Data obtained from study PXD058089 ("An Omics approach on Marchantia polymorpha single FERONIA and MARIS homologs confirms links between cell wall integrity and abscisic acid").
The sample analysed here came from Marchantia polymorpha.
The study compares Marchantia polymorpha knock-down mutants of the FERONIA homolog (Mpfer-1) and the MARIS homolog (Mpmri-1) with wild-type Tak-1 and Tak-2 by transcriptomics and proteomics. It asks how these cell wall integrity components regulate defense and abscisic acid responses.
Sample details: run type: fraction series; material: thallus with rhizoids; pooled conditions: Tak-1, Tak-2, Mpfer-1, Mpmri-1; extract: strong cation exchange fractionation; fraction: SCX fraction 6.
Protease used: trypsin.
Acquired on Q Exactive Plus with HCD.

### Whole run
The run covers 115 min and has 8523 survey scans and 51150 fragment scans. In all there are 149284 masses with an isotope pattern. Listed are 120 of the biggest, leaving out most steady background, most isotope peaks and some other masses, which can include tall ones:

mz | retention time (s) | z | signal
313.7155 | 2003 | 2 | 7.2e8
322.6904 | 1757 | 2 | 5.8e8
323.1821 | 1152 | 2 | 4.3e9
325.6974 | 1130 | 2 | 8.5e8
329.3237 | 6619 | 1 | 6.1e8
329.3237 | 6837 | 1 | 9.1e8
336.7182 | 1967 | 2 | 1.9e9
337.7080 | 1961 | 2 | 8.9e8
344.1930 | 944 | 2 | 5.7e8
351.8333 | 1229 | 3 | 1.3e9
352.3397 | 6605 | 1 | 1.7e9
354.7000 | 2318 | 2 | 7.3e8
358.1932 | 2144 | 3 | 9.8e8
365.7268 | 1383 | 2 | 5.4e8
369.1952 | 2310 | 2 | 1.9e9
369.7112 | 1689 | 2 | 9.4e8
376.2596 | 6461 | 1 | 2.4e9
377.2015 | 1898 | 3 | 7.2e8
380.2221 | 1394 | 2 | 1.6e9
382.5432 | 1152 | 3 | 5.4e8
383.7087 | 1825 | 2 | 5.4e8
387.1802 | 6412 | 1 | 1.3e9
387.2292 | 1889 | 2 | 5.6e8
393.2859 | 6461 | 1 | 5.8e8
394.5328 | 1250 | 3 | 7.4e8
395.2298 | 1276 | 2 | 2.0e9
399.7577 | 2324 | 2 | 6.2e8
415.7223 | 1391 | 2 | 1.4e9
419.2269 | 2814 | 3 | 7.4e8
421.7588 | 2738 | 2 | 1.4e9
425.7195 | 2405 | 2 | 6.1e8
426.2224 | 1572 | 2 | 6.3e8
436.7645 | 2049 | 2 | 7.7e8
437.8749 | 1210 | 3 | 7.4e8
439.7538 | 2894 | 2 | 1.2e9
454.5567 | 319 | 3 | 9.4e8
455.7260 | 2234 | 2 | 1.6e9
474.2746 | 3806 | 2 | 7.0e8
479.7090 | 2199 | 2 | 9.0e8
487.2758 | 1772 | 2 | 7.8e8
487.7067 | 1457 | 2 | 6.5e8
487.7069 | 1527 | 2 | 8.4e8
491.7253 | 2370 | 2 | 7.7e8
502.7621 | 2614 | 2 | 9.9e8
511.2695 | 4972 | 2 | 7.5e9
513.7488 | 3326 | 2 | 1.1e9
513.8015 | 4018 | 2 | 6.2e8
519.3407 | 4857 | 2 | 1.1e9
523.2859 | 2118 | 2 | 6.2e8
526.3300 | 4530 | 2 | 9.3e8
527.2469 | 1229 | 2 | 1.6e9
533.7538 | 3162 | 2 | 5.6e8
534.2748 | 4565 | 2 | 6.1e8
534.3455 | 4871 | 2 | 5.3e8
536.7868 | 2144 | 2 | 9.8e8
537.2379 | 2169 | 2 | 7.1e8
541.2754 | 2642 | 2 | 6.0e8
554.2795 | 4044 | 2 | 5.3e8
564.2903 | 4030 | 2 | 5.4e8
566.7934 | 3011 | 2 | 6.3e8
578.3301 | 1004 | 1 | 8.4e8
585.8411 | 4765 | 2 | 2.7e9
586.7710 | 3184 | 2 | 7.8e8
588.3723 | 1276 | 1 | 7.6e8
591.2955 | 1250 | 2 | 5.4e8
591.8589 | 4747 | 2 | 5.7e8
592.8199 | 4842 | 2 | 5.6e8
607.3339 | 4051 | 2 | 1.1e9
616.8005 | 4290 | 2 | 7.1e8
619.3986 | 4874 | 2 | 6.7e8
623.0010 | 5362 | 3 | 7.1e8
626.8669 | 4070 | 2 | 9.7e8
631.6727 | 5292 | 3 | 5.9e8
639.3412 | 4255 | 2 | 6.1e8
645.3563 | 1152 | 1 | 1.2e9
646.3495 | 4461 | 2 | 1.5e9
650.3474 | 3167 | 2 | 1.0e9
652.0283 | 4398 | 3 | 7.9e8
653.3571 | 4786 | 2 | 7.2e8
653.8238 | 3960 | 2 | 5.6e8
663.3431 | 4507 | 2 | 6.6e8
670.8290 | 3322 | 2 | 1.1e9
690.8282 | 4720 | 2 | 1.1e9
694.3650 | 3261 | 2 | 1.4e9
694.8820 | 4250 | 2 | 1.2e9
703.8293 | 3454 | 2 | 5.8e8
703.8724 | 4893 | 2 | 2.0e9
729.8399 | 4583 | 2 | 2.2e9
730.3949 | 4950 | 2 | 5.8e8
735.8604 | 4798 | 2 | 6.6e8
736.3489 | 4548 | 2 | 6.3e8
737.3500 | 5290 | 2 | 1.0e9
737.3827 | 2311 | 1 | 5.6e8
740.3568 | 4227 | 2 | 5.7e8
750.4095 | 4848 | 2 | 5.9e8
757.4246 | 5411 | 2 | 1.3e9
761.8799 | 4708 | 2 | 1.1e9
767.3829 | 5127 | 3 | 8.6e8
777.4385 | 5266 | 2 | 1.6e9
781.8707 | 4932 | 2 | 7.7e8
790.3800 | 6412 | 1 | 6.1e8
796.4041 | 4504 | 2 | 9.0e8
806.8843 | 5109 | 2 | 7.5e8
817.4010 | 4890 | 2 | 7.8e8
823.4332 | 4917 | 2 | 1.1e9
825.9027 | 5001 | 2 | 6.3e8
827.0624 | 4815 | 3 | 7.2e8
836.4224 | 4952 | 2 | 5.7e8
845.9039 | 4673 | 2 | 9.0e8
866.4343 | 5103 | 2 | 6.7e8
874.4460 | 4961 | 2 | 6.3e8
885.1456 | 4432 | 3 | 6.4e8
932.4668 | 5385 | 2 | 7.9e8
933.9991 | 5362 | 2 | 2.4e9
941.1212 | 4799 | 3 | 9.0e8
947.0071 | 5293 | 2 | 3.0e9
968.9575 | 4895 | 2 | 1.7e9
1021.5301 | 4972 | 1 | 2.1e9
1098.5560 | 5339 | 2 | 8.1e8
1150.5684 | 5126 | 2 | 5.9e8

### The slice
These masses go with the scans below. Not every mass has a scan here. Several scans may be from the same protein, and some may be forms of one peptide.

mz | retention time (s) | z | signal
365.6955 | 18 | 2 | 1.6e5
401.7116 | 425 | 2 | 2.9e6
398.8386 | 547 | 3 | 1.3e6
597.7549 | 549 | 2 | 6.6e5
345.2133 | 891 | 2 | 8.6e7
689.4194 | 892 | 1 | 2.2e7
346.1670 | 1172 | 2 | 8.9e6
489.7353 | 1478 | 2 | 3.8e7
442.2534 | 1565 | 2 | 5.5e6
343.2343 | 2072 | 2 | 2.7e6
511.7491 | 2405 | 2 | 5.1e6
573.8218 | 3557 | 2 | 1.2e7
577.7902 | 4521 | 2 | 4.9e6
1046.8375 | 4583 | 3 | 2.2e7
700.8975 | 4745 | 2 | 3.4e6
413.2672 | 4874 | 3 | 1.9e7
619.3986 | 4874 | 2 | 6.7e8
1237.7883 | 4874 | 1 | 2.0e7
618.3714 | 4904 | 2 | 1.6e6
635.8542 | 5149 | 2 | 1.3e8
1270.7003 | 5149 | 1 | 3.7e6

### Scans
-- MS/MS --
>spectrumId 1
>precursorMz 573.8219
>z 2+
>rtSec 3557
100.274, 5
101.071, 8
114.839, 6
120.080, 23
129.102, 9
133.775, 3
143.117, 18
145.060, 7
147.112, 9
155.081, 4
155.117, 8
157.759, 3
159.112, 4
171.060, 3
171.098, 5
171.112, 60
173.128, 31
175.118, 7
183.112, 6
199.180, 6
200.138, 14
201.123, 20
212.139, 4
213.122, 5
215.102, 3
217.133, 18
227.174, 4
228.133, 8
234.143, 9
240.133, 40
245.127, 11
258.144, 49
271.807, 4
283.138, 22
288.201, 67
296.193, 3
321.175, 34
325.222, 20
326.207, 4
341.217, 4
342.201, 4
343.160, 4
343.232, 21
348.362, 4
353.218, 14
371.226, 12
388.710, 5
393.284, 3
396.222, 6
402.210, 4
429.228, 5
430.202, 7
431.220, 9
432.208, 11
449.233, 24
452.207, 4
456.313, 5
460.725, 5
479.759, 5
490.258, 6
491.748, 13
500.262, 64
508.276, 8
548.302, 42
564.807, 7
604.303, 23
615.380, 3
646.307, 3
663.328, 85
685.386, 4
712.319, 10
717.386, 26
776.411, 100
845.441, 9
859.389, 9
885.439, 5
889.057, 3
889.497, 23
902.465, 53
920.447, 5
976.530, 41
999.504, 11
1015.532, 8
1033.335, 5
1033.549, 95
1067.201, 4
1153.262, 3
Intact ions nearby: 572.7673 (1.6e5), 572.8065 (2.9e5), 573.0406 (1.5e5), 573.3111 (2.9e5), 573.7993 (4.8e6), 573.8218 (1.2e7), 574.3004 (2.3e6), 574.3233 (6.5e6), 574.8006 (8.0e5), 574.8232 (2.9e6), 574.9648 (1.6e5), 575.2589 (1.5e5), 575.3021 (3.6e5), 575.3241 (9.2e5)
Fragment assignments: 101.071 Q immonium; 129.102 y1-18; 143.117 a2; 145.060 internal GS; 147.112 y1; 171.112 b2; 173.128 internal SL-28; 183.112 internal SL-18; 199.180 internal LL-28; 200.138 internal VQ-28; 201.123 internal SL; 215.102 internal DV; 227.174 internal LL; 228.133 internal VQ; 234.143 y2; 240.133 b3-18; 258.144 b3; 321.175 y3; 342.201 internal LLD; 343.160 internal DVQ; 343.232 a4; 353.218 b4-18; 371.226 b4; 388.710 y7^2+; 431.220 y4-18; 432.208 y4-17; 449.233 y4; 479.759 y9-18^2+; 508.276 y10-18^2+; 548.302 y5; 646.307 y6-17; 663.328 y6; 776.411 y7; 889.497 y8; 976.530 y9; 1015.532 y10-18; 1033.549 y10
Suggested sequence: IGSLLDVQSSK
Certainty: 99%
Other candidates: none close
Protein: Mago nashi-like protein (AXG93_961s1310, A0A176VSR5)
Likely interfering peptide: FPGQLNSDLR, 2+, precursor 573.80. Ions: 175.118 y1; 245.127 b2; 288.201 y2; 490.258 y4; 604.303 y5; 717.386 y6; 845.441 y7; 859.389 b8; 902.465 y8

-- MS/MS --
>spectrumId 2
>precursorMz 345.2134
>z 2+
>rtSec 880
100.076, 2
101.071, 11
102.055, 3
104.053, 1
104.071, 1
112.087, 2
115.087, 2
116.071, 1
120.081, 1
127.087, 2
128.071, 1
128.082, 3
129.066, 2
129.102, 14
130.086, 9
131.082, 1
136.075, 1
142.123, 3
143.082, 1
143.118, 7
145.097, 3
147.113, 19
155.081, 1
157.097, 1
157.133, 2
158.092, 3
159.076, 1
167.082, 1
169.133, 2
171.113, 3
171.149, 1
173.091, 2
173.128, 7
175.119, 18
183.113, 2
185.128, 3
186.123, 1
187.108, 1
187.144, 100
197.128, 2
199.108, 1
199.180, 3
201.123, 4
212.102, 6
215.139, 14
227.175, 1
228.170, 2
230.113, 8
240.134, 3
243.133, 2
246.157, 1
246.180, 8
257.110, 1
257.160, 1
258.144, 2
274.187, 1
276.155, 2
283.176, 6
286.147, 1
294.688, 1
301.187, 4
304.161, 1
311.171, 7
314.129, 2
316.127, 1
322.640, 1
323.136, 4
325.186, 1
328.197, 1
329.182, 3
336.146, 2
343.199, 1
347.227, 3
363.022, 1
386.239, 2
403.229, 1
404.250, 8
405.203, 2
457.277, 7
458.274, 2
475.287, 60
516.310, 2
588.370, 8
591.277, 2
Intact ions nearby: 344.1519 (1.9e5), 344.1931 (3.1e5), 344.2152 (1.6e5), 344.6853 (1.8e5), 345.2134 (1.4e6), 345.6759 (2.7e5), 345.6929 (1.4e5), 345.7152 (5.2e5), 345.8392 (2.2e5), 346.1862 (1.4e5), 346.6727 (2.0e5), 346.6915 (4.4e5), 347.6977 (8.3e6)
Fragment assignments: 101.071 internal AG-28; 129.066 internal AG; 129.102 y1-18; 130.086 y1-17; 131.082 internal GT-28; 147.113 y1; 157.133 internal LA-28; 159.076 internal GT; 173.128 internal TV-28; 183.113 internal TV-18; 185.128 internal LA; 187.144 a2; 197.128 b2-18; 201.123 internal TV; 212.102 internal AGT-18; 215.139 b2; 228.170 y2-18; 230.113 internal AGT; 240.134 internal GTV-18; 246.180 y2; 258.144 internal GTV; 294.688 y6^2+; 325.186 b4-18; 329.182 internal AGTV; 343.199 b4; 347.227 y3; 386.239 y4-18; 404.250 y4; 457.277 y5-18; 475.287 y5; 588.370 y6
Suggested sequence: TLAGTVK
Certainty: 99%
Other candidates: none close
Protein: Anaphase-promoting complex subunit 5 (AXG93_3960s1470, A0A176VKF9)

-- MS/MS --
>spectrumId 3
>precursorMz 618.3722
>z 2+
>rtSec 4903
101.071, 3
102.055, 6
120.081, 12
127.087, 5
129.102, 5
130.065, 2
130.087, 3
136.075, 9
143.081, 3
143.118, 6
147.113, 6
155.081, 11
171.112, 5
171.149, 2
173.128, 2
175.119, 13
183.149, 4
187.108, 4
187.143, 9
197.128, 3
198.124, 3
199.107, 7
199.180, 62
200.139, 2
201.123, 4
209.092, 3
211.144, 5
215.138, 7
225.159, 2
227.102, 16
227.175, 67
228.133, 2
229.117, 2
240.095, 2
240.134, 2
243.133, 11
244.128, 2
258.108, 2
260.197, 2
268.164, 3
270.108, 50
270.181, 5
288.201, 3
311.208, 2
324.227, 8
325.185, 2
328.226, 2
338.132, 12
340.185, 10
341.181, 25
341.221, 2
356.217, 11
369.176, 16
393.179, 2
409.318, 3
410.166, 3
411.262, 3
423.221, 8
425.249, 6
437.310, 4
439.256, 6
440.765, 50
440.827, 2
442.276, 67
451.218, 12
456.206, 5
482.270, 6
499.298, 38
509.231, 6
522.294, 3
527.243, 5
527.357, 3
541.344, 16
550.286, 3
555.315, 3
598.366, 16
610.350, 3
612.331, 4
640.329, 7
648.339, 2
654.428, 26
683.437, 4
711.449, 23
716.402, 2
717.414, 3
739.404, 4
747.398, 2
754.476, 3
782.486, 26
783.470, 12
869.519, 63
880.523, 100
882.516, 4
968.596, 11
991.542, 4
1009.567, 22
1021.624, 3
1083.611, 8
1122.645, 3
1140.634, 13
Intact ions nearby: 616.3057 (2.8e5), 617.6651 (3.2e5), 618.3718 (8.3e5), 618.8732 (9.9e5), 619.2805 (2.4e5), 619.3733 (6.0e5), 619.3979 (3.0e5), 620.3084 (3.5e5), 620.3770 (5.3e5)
Fragment assignments: 102.055 E immonium; 127.087 internal PG-28; 143.118 internal GL-28; 155.081 internal PG; 171.112 internal GL; 175.119 y1; 197.128 internal VP; 199.107 internal EP-28; 199.180 a2; 209.092 internal EP-18; 215.138 internal LE-28; 227.102 internal EP; 227.175 b2; 243.133 internal LE; 268.164 internal PGL; 288.201 y2; 328.226 a3; 340.185 internal LEP; 356.217 b3; 425.249 y4-17; 439.256 internal PELV; 440.765 y8^2+; 442.276 y4; 541.344 y5; 654.428 y6; 783.470 y7; 880.523 y8; 1009.567 y9; 1122.645 y10
Suggested sequence: ILEPELVPGLR
Certainty: 99%
Other candidates: none close
Protein: F-box domain-containing protein (Mp_4g02880, A0AAF6B5N8)

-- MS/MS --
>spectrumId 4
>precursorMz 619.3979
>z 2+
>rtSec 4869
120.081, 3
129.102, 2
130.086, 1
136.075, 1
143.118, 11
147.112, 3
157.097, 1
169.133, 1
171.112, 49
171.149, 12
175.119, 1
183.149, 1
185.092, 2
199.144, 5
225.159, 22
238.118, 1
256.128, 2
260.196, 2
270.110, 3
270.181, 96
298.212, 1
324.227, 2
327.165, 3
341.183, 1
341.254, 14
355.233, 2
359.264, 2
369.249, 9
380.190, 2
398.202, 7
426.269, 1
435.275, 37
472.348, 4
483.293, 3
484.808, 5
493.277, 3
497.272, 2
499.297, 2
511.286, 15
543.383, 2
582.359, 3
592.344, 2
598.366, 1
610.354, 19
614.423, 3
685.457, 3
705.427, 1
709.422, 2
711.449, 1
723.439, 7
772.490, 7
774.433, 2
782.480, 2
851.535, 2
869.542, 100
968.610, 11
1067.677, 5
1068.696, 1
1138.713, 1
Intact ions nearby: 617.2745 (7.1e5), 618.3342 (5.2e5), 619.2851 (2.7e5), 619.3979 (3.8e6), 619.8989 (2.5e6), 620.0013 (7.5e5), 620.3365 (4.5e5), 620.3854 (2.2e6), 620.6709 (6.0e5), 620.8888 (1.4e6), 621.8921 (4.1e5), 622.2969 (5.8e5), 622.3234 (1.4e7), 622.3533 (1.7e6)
Fragment assignments: 129.102 y1-18; 130.086 y1-17; 143.118 a2; 147.112 y1; 157.097 internal PS-28; 171.112 b2; 171.149 internal VV-28; 185.092 internal PS; 199.144 internal VV; 238.118 internal PSA-18; 256.128 internal PSA; 260.196 y2; 270.181 b3; 327.165 internal PSAA; 341.254 y3-18; 355.233 internal AALV; 359.264 y3; 369.249 b4; 398.202 internal PSAAA; 426.269 y9-18^2+; 435.275 y9^2+; 472.348 y4; 484.808 y10^2+; 511.286 internal PSAAAL; 543.383 y5; 614.423 y6; 685.457 y7; 772.490 y8; 851.535 y9-18; 869.542 y9; 968.610 y10; 1067.677 y11; 1138.713 y12
Suggested sequence: VAVVPSAAALVIK
Certainty: 99%
Other candidates: none close
Protein: Anaphase-promoting complex subunit 5 (AXG93_3960s1470, A0A176VKF9)

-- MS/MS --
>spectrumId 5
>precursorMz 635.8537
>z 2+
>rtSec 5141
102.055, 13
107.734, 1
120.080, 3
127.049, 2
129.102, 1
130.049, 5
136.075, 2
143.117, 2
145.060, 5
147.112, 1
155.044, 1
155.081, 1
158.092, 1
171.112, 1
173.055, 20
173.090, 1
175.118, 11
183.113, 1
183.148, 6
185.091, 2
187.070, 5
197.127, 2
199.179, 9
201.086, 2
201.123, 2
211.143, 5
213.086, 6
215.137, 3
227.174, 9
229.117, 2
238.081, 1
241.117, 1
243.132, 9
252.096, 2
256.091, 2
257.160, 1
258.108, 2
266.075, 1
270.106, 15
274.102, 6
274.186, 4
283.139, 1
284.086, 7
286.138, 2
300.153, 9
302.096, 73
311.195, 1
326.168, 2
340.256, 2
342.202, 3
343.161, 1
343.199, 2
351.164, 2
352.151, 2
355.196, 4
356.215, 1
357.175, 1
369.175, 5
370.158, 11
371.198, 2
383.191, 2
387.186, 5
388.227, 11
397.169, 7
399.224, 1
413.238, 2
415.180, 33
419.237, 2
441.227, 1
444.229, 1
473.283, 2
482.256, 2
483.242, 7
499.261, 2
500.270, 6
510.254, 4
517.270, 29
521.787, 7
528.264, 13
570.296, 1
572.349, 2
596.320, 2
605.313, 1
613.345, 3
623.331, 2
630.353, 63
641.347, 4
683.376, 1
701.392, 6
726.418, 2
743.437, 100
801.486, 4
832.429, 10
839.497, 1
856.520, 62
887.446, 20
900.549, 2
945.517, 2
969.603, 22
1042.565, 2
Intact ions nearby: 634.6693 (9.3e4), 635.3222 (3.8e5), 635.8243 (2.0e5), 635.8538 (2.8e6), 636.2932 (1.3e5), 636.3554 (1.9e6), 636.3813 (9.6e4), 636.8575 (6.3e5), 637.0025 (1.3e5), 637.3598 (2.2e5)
Fragment assignments: 102.055 a1; 120.080 F immonium; 145.060 internal GD-28; 158.092 y1-17; 173.055 internal GD; 175.118 y1; 187.070 b2; 199.179 internal LL-28; 201.123 internal DL-28; 227.174 internal LL; 229.117 internal DL; 274.102 a3; 284.086 b3-18; 286.138 internal GDL; 302.096 b3; 342.202 internal DLL; 387.186 a4; 397.169 b4-18; 399.224 internal GDLL; 415.180 b4; 500.270 a5; 510.254 b5-18; 528.264 b5; 726.418 y5-17; 743.437 y5; 839.497 y6-17; 856.520 y6; 969.603 y7
Suggested sequence: EGDLLRKFHR
Certainty: 85%
Other candidates: EGDLLKRFHR, 10%
The order of two neighbouring residues is in doubt.
Protein: cyclin-dependent kinase (AXG93_1913s1330, A0A176WKA8)

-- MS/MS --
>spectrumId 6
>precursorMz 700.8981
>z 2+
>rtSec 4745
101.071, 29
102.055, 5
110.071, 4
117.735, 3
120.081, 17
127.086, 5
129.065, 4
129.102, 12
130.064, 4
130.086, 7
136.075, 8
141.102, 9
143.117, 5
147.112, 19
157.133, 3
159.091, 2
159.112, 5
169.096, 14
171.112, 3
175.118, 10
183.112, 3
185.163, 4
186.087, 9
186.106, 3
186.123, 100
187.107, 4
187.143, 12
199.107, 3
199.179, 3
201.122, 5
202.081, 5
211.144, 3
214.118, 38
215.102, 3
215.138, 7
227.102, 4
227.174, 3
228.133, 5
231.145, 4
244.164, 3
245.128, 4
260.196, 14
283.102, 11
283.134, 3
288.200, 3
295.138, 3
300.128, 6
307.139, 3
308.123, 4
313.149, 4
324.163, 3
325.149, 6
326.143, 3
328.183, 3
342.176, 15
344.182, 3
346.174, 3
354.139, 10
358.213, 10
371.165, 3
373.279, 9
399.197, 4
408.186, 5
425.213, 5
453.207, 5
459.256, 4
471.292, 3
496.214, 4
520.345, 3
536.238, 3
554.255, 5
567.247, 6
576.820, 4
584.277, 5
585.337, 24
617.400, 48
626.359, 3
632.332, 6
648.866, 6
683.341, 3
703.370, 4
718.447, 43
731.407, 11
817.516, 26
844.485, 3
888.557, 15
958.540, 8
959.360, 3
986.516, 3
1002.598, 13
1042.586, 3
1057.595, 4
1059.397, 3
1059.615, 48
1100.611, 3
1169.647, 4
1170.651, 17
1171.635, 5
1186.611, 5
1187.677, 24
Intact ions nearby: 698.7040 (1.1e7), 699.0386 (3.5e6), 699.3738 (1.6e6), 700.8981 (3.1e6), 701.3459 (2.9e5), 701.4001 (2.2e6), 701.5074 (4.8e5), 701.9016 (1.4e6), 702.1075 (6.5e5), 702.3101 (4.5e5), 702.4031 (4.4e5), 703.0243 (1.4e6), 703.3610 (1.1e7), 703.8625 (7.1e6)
Fragment assignments: 101.071 Q immonium; 120.081 F immonium; 129.102 y1-18; 130.086 y1-17; 143.117 internal AV-28; 147.112 y1; 171.112 internal AV; 183.112 internal VT-18; 186.087 internal QG; 186.123 a2; 199.107 internal TP; 199.179 internal LL-28; 201.122 internal VT; 214.118 b2; 227.174 internal LL; 228.133 internal VQ; 245.128 internal PF; 260.196 y2; 300.128 internal QGN; 324.163 b3-18; 325.149 b3-17; 342.176 b3; 346.174 internal TPF; 358.213 internal PFL; 371.165 internal QGNA; 373.279 y3; 399.197 b4; 459.256 internal TPFL; 471.292 internal PFLL; 496.214 b5-17; 520.345 y4; 567.247 b6-17; 584.277 b6; 585.337 y11-18^2+; 617.400 y5; 683.341 b7; 718.447 y6; 817.516 y7; 888.557 y8; 1002.598 y9; 1042.586 y10-17; 1059.615 y10; 1170.651 y11-17; 1187.677 y11
Suggested sequence: NVQGNAVTPFLLK
Certainty: 99%
Other candidates: none close
Protein: Pseudouridine-5'-phosphate glycosidase (Mp_5g10270, A0AAF6BGW0)

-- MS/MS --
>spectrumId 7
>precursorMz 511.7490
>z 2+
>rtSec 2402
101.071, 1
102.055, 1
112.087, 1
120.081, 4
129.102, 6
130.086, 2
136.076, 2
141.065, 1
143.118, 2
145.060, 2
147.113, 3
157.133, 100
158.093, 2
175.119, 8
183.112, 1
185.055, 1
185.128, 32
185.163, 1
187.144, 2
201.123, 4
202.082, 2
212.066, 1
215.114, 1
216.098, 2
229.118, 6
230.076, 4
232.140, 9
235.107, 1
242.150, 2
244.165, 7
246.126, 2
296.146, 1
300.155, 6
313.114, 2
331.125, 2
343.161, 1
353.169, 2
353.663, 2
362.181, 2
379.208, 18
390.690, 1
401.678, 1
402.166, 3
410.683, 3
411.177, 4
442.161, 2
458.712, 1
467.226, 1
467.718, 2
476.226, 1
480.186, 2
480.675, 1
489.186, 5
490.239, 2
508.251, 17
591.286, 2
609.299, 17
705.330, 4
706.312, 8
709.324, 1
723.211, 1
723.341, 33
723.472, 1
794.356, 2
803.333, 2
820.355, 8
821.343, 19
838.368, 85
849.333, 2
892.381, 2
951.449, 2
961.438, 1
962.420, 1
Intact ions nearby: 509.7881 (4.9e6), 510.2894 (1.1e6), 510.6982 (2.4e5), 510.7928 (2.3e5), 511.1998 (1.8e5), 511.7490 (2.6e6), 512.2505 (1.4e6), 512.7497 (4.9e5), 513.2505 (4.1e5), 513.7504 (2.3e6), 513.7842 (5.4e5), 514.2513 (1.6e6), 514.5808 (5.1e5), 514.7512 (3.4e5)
Fragment assignments: 102.055 E immonium; 112.087 R-17 immonium; 120.081 F immonium; 157.133 a2; 158.093 y1-17; 175.119 y1; 185.128 b2; 201.123 internal LD-28; 202.082 internal DN-28; 215.114 y2-17; 216.098 internal NT; 229.118 internal LD; 230.076 internal DN; 232.140 y2; 296.146 y5-18^2+; 300.155 b3; 313.114 internal DNT-18; 331.125 internal DNT; 343.161 internal LDN; 353.169 y6-18^2+; 353.663 y6-17^2+; 379.208 y3; 410.683 y7-18^2+; 411.177 y7-17^2+; 467.226 y8-18^2+; 467.718 y8-17^2+; 476.226 y8^2+; 490.239 y4-18; 508.251 y4; 591.286 y5-18; 609.299 y5; 705.330 y6-18; 706.312 y6-17; 723.341 y6; 820.355 y7-18; 821.343 y7-17; 838.368 y7; 951.449 y8
Suggested sequence: ALDNTEFGR
Certainty: 99%
Other candidates: none close
Protein: RRM domain-containing protein (AXG93_4804s1170, A0A176VNY6)

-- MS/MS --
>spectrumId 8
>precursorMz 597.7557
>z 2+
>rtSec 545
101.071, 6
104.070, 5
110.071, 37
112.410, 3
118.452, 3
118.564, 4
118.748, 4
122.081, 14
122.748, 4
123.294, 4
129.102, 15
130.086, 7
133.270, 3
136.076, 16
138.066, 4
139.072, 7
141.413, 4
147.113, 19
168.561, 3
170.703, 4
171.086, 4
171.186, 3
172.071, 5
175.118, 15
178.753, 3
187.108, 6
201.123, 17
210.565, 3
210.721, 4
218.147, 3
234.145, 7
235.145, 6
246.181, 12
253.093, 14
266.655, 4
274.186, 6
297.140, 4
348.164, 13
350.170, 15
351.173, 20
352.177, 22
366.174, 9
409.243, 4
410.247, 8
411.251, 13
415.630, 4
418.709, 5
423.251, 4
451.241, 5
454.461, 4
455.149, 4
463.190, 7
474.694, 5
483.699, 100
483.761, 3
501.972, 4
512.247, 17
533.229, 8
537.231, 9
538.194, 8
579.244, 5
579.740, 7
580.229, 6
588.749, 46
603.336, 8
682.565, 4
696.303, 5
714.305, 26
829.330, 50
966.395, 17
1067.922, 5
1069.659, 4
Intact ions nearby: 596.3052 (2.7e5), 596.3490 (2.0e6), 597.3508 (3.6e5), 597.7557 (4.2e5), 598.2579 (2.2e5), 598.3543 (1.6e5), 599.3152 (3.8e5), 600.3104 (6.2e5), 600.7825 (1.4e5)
Fragment assignments: 110.071 H immonium; 136.076 Y immonium; 175.118 y1; 201.123 a2; 253.093 internal HD; 348.164 b3-18; 366.174 b3; 455.149 internal HDSD; 463.190 b4-18; 474.694 y8-18^2+; 483.699 y8^2+; 512.247 y4; 533.229 y9^2+; 588.749 p-18^2+; 696.303 y6-18; 714.305 y6; 829.330 y7; 966.395 y8
Suggested sequence: EVHDSDSSYR
Certainty: 99%
Other candidates: none close
Protein: cyclin-dependent kinase (AXG93_1913s1330, A0A176WKA8)

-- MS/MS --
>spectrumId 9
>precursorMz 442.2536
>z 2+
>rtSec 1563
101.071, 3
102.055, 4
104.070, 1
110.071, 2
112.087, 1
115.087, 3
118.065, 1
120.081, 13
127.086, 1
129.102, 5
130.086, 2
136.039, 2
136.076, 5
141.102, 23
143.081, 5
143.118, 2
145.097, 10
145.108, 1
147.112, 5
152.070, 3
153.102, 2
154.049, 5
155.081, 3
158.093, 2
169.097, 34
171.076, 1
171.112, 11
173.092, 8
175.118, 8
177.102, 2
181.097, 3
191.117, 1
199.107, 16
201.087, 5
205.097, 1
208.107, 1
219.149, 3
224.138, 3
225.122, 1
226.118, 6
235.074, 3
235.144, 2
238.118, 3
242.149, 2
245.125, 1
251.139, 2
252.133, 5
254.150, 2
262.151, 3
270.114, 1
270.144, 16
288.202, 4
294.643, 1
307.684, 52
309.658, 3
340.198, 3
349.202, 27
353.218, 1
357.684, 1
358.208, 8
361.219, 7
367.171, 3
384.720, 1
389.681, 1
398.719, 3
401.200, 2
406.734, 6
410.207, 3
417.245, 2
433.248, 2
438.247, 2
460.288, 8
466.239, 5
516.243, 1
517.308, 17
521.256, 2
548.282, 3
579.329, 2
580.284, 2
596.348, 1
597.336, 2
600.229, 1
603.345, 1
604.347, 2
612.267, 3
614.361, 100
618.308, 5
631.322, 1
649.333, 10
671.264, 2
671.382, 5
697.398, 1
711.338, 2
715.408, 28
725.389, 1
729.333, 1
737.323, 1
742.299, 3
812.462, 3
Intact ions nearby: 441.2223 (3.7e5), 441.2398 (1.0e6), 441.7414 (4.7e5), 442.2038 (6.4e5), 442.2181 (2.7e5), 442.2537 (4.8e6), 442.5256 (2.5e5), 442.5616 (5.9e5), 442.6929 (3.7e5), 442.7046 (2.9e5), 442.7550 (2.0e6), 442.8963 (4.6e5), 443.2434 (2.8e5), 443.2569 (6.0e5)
Fragment assignments: 112.087 R-17 immonium; 127.086 internal PG-28; 141.102 a2; 155.081 internal PG; 158.093 y1-17; 169.097 b2; 171.112 internal PT-28; 175.118 y1; 181.097 internal PT-18; 199.107 internal PT; 242.149 a3; 245.125 y2-17; 252.133 b3-18; 254.150 internal PGV; 262.151 y2; 270.144 b3; 307.684 y6^2+; 349.202 y7-18^2+; 353.218 internal PGVV; 358.208 y7^2+; 361.219 y3; 406.734 y8^2+; 433.248 p-18^2+; 460.288 y4; 517.308 y5; 596.348 y6-18; 597.336 y6-17; 604.347 b7-18; 614.361 y6; 697.398 y7-18; 715.408 y7; 812.462 y8
Suggested sequence: APTPGVVSR
Certainty: 99%
Other candidates: none close
Protein: Nucleobase-ascorbate transporter 12 (AXG93_1433s1060, A0A176W8P5)

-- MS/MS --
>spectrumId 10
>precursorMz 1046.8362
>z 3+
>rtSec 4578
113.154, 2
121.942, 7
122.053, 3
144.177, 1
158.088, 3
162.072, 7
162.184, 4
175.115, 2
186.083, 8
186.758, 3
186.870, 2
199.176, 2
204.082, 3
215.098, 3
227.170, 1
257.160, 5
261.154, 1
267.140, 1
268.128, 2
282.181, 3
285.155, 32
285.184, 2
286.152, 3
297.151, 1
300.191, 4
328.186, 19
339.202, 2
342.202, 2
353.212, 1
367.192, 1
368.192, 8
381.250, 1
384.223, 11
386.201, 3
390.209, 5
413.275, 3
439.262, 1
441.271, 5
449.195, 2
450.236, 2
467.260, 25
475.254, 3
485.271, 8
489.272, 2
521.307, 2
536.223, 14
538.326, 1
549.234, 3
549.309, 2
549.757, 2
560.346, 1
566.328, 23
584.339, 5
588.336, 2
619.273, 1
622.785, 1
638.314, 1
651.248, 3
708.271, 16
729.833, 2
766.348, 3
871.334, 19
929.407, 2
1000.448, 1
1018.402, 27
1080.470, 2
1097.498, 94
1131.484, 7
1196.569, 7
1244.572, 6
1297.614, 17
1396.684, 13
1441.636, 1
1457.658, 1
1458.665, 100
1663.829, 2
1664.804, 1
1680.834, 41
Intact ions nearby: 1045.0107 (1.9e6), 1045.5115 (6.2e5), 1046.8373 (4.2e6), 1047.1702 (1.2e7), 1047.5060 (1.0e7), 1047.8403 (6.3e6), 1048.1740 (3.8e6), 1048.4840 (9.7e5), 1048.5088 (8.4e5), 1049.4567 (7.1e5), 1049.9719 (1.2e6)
Fragment assignments: no assignments
Suggested sequence: not identified

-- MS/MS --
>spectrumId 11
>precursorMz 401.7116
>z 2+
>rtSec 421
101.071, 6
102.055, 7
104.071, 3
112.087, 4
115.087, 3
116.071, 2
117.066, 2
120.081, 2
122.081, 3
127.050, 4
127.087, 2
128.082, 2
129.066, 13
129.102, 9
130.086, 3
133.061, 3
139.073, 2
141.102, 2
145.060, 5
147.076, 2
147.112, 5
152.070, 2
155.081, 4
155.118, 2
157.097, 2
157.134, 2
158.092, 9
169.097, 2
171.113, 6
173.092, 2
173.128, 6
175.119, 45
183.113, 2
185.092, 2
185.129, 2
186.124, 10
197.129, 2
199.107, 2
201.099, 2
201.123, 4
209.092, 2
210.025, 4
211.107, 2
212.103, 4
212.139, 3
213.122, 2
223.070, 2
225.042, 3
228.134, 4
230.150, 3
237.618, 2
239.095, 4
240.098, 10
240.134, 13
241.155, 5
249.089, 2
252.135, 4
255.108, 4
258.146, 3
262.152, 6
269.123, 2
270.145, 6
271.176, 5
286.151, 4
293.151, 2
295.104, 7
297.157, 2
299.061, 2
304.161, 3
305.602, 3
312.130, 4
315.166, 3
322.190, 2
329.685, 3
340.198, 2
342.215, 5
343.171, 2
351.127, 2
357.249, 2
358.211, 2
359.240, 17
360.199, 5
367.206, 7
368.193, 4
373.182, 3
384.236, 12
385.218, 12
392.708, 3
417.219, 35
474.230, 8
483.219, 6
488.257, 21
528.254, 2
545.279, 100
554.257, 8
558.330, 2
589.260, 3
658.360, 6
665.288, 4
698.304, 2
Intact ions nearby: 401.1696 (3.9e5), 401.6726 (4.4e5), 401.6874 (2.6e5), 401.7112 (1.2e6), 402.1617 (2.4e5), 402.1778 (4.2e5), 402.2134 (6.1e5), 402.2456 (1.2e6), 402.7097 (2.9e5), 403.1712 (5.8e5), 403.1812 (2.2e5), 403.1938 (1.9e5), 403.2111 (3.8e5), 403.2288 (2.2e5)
Fragment assignments: 101.071 internal GA-28; 112.087 R-17 immonium; 117.066 a2; 127.050 b2-18; 129.066 internal GA; 145.060 b2; 158.092 y1-17; 171.113 internal IG; 173.128 internal SI-28; 175.119 y1; 183.113 internal SI-18; 201.123 internal SI; 230.150 a3; 240.134 b3-18; 258.146 b3; 286.151 y3-17; 297.157 b4-18; 315.166 b4; 329.685 y8^2+; 343.171 y4-17; 360.199 y4; 368.193 b5-18; 392.708 p-18^2+; 417.219 y5; 488.257 y6; 528.254 y7-17; 545.279 y7; 658.360 y8
Suggested sequence: GSIGAGGGAR
Certainty: 99%
Other candidates: none close
Protein: RRM domain-containing protein (AXG93_4804s1170, A0A176VNY6)

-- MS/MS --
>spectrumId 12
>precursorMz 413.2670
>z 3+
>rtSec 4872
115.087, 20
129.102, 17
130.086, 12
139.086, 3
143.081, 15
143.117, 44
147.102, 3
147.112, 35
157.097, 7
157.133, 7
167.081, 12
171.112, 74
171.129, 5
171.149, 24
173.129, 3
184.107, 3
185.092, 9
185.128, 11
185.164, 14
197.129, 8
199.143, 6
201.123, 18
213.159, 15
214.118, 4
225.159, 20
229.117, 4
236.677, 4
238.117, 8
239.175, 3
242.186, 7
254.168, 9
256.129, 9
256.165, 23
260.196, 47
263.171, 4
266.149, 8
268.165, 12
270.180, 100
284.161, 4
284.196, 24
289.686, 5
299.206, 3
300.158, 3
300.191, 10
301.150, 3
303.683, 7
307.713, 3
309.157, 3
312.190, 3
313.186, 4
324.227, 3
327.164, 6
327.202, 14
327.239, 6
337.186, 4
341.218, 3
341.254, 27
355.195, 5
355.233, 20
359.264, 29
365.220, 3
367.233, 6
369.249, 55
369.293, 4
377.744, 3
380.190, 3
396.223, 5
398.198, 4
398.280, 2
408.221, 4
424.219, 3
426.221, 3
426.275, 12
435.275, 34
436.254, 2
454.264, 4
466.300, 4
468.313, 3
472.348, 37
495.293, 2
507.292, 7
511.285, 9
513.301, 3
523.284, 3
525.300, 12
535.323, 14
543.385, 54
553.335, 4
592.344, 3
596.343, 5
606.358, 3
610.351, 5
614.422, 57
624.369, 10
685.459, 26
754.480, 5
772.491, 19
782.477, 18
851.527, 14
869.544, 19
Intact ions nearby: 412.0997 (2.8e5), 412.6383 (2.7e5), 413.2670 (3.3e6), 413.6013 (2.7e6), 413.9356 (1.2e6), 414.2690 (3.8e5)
The same neutral mass as scan 4, in a different charge state and at about the same time. The peaks in common include that scan's y3, y4, y5, y6, y7, y8, y9 and y9^2+.
Fragment assignments: 115.087 internal AA-28; 129.102 y1-18; 130.086 y1-17; 143.081 internal AA; 143.117 a2; 147.112 y1; 157.097 internal PS-28; 157.133 internal AL-28; 167.081 internal PS-18; 171.112 b2; 171.149 internal VV-28; 185.092 internal PS; 185.128 internal AL; 185.164 internal LV-28; 197.129 internal VP; 199.143 internal VV; 213.159 internal LV; 214.118 internal AAA; 236.677 y4^2+; 238.117 internal PSA-18; 242.186 a3; 256.129 internal PSA; 256.165 internal AAL; 260.196 y2; 266.149 internal VPS-18; 270.180 b3; 284.161 internal VPS; 284.196 internal ALV; 301.150 internal SAAA; 307.713 y6^2+; 327.164 internal PSAA; 327.202 internal AAAL; 341.254 y3-18; 355.195 internal VPSA; 355.233 internal AALV; 359.264 y3; 367.233 internal AVVP; 369.249 b4; 377.744 y8-18^2+; 435.275 y9^2+; 466.300 b5; 472.348 y4; 511.285 internal PSAAAL; 535.323 b6-18; 543.385 y5; 553.335 b6; 606.358 b7-18; 614.422 y6; 624.369 b7; 685.459 y7; 754.480 y8-18; 772.491 y8; 851.527 y9-18; 869.544 y9
Suggested sequence: VAVVPSAAALVIK
Certainty: 99%
Other candidates: none close
Protein: Anaphase-promoting complex subunit 5 (AXG93_3960s1470, A0A176VKF9)

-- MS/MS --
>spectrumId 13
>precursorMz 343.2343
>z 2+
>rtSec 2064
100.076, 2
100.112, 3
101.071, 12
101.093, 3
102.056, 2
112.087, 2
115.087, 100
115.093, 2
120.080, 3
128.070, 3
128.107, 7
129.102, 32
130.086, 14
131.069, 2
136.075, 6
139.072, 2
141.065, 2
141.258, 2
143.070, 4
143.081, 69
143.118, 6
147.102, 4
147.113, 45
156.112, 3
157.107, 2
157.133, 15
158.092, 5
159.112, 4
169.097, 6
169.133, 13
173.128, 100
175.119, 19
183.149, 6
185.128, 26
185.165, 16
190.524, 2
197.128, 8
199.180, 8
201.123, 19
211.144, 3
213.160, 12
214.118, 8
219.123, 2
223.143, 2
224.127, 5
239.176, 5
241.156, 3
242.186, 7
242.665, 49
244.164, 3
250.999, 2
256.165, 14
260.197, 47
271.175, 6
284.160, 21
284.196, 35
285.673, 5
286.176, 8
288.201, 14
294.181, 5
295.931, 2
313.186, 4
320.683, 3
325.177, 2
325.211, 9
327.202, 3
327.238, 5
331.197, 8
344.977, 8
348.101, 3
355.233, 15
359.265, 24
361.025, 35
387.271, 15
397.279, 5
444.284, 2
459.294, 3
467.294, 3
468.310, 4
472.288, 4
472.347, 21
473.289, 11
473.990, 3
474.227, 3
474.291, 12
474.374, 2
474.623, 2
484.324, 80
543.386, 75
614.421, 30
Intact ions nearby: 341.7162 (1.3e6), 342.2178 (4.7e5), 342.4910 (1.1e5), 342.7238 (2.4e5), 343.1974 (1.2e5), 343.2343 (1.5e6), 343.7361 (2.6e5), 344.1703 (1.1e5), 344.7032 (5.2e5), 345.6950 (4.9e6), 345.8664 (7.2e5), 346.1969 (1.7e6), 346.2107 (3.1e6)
Fragment assignments: 115.087 a2; 129.102 y1-18; 130.086 y1-17; 143.081 b2; 147.113 y1; 214.118 b3; 242.186 y2-18; 256.165 internal AAL; 260.197 y2; 284.196 internal ALV; 327.202 b4; 355.233 internal AALV; 359.265 y3; 397.279 internal ALVL; 472.347 y4; 543.386 y5; 614.421 y6
Suggested sequence: AAALVLK
Certainty: 50%
Other candidates: AAALVIK, 50%
Leucine and isoleucine cannot be told apart here.
Protein: Anaphase-promoting complex subunit 5 (AXG93_3960s1470, A0A176VKF9)

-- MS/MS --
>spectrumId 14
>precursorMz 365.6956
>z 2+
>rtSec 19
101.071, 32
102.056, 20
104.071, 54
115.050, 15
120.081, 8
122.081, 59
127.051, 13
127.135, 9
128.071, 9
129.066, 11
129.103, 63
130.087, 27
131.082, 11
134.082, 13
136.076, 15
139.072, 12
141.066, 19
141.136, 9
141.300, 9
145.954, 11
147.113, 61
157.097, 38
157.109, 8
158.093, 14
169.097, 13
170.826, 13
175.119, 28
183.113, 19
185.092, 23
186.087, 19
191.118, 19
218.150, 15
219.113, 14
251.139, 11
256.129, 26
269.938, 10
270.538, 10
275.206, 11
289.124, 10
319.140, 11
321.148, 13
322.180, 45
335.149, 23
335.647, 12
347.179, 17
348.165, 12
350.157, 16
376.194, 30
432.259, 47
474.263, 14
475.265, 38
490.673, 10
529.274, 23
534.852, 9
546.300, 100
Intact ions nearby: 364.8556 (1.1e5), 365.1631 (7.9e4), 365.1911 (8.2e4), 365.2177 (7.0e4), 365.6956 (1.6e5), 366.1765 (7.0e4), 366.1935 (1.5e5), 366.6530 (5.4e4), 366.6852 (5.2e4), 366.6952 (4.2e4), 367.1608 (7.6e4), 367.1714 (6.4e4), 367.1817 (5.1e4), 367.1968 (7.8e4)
Fragment assignments: 157.097 a2; 157.109 y1-18; 158.093 y1-17; 175.119 y1; 185.092 b2; 256.129 b3; 322.180 y6^2+; 376.194 y3; 475.265 y4; 529.274 y5-17; 546.300 y5
Suggested sequence: SPAVSNR
Certainty: 80%
Other candidates: none close
Protein: E3 SUMO-protein ligase SIZ1 (Mp_6g08590, A0AAF6BPY4), if the peptide is right

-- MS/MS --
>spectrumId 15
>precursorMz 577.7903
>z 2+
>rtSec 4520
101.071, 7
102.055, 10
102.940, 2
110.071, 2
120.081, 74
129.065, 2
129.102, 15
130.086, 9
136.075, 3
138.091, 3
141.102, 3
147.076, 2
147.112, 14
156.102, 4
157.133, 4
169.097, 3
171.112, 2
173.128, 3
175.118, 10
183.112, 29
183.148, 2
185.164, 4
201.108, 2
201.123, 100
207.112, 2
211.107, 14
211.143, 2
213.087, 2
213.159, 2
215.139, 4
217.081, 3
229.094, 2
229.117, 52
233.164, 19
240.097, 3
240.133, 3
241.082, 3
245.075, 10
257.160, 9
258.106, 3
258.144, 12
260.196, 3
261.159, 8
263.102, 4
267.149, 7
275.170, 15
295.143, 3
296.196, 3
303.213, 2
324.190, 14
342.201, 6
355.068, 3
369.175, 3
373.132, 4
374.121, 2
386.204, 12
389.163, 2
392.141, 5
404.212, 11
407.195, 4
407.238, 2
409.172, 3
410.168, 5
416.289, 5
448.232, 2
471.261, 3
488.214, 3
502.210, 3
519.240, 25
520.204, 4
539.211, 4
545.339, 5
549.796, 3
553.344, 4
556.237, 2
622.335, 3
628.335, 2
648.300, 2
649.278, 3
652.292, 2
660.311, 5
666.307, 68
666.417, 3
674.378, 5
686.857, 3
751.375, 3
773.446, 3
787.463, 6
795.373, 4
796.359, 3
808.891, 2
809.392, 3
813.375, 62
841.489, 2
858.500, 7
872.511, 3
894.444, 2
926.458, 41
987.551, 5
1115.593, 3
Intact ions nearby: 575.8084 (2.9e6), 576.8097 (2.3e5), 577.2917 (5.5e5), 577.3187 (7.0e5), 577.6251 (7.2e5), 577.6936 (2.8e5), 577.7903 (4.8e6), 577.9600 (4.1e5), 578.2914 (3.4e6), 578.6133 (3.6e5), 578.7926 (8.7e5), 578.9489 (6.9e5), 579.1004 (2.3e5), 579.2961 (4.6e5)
Fragment assignments: 101.071 Q immonium; 102.055 a1; 120.081 F immonium; 129.102 y1-18; 130.086 y1-17; 147.112 y1; 185.164 internal VL-28; 201.123 a2; 211.107 b2-18; 213.159 internal VL; 217.081 internal DE-28; 229.117 b2; 233.164 internal LF-28; 240.097 internal EQ-18; 245.075 internal DE; 257.160 y2-18; 258.106 internal EQ; 258.144 y2-17; 261.159 internal LF; 263.102 internal FD; 267.149 internal FF-28; 275.170 y2; 295.143 internal FF; 324.190 b3-18; 342.201 b3; 373.132 internal DEQ; 386.204 y3-18; 392.141 internal FDE; 404.212 y3; 407.195 y6^2+; 410.168 internal FFD; 471.261 b4-18; 502.210 y4-17; 519.240 y4; 520.204 internal FDEQ; 539.211 internal FFDE; 648.300 y5-18; 649.278 y5-17; 666.307 y5; 813.375 y6; 926.458 y7
Suggested sequence: EVLFFDEQK
Certainty: 99%
Other candidates: none close
Protein: F-box domain-containing protein (Mp_4g02880, A0AAF6B5N8)

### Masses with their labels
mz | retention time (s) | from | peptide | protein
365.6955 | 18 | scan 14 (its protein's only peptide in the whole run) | SPAVSNR (uncertain) | E3 SUMO-protein ligase SIZ1 (A0AAF6BPY4), if the peptide is right (rests on one peptide)
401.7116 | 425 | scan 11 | GSIGAGGGAR | RRM domain-containing protein (A0A176VNY6)
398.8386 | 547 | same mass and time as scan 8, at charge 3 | EVHDSDSSYR | cyclin-dependent kinase (A0A176WKA8)
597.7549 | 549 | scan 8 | EVHDSDSSYR | cyclin-dependent kinase (A0A176WKA8)
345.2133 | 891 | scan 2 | TLAGTVK | Anaphase-promoting complex subunit 5 (A0A176VKF9)
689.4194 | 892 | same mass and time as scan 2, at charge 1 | TLAGTVK | Anaphase-promoting complex subunit 5 (A0A176VKF9)
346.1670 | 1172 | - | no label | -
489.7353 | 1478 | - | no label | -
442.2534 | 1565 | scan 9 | APTPGVVSR | Nucleobase-ascorbate transporter 12 (A0A176W8P5)
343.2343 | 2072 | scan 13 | AAALVLK (I or L uncertain) | Anaphase-promoting complex subunit 5 (A0A176VKF9)
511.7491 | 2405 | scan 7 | ALDNTEFGR | RRM domain-containing protein (A0A176VNY6)
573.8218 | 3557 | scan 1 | IGSLLDVQSSK | Mago nashi-like protein (A0A176VSR5)
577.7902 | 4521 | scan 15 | EVLFFDEQK | F-box domain-containing protein (A0AAF6B5N8)
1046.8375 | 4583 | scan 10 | no label | -
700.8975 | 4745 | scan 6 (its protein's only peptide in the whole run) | NVQGNAVTPFLLK | Pseudouridine-5'-phosphate glycosidase (A0AAF6BGW0) (rests on one peptide)
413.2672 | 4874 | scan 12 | VAVVPSAAALVIK | Anaphase-promoting complex subunit 5 (A0A176VKF9)
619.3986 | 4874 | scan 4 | VAVVPSAAALVIK | Anaphase-promoting complex subunit 5 (A0A176VKF9)
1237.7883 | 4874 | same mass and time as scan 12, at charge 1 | VAVVPSAAALVIK | Anaphase-promoting complex subunit 5 (A0A176VKF9)
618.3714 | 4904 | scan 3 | ILEPELVPGLR | F-box domain-containing protein (A0AAF6B5N8)
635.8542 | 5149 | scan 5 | EGDLLRKFHR | cyclin-dependent kinase (A0A176WKA8)
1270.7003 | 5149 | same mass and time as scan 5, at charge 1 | EGDLLRKFHR | cyclin-dependent kinase (A0A176WKA8)

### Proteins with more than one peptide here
- Scans 2, 4, 12 and 13: 3 peptides of Anaphase-promoting complex subunit 5 (AXG93_3960s1470, A0A176VKF9). These scans cover residues 1023-1035 and 1076-1082 of its 1117 residues.
- Scans 3 and 15: 2 peptides of F-box domain-containing protein (Mp_4g02880, A0AAF6B5N8). These scans cover residues 312-320 and 416-426 of its 470 residues.
- Scans 5 and 8: 2 peptides of cyclin-dependent kinase (AXG93_1913s1330, A0A176WKA8). These scans cover residues 187-196 and 541-550 of its 1021 residues.
- Scans 7 and 11: 2 peptides of RRM domain-containing protein (AXG93_4804s1170, A0A176VNY6). These scans cover residues 57-65 and 202-211 of its 255 residues.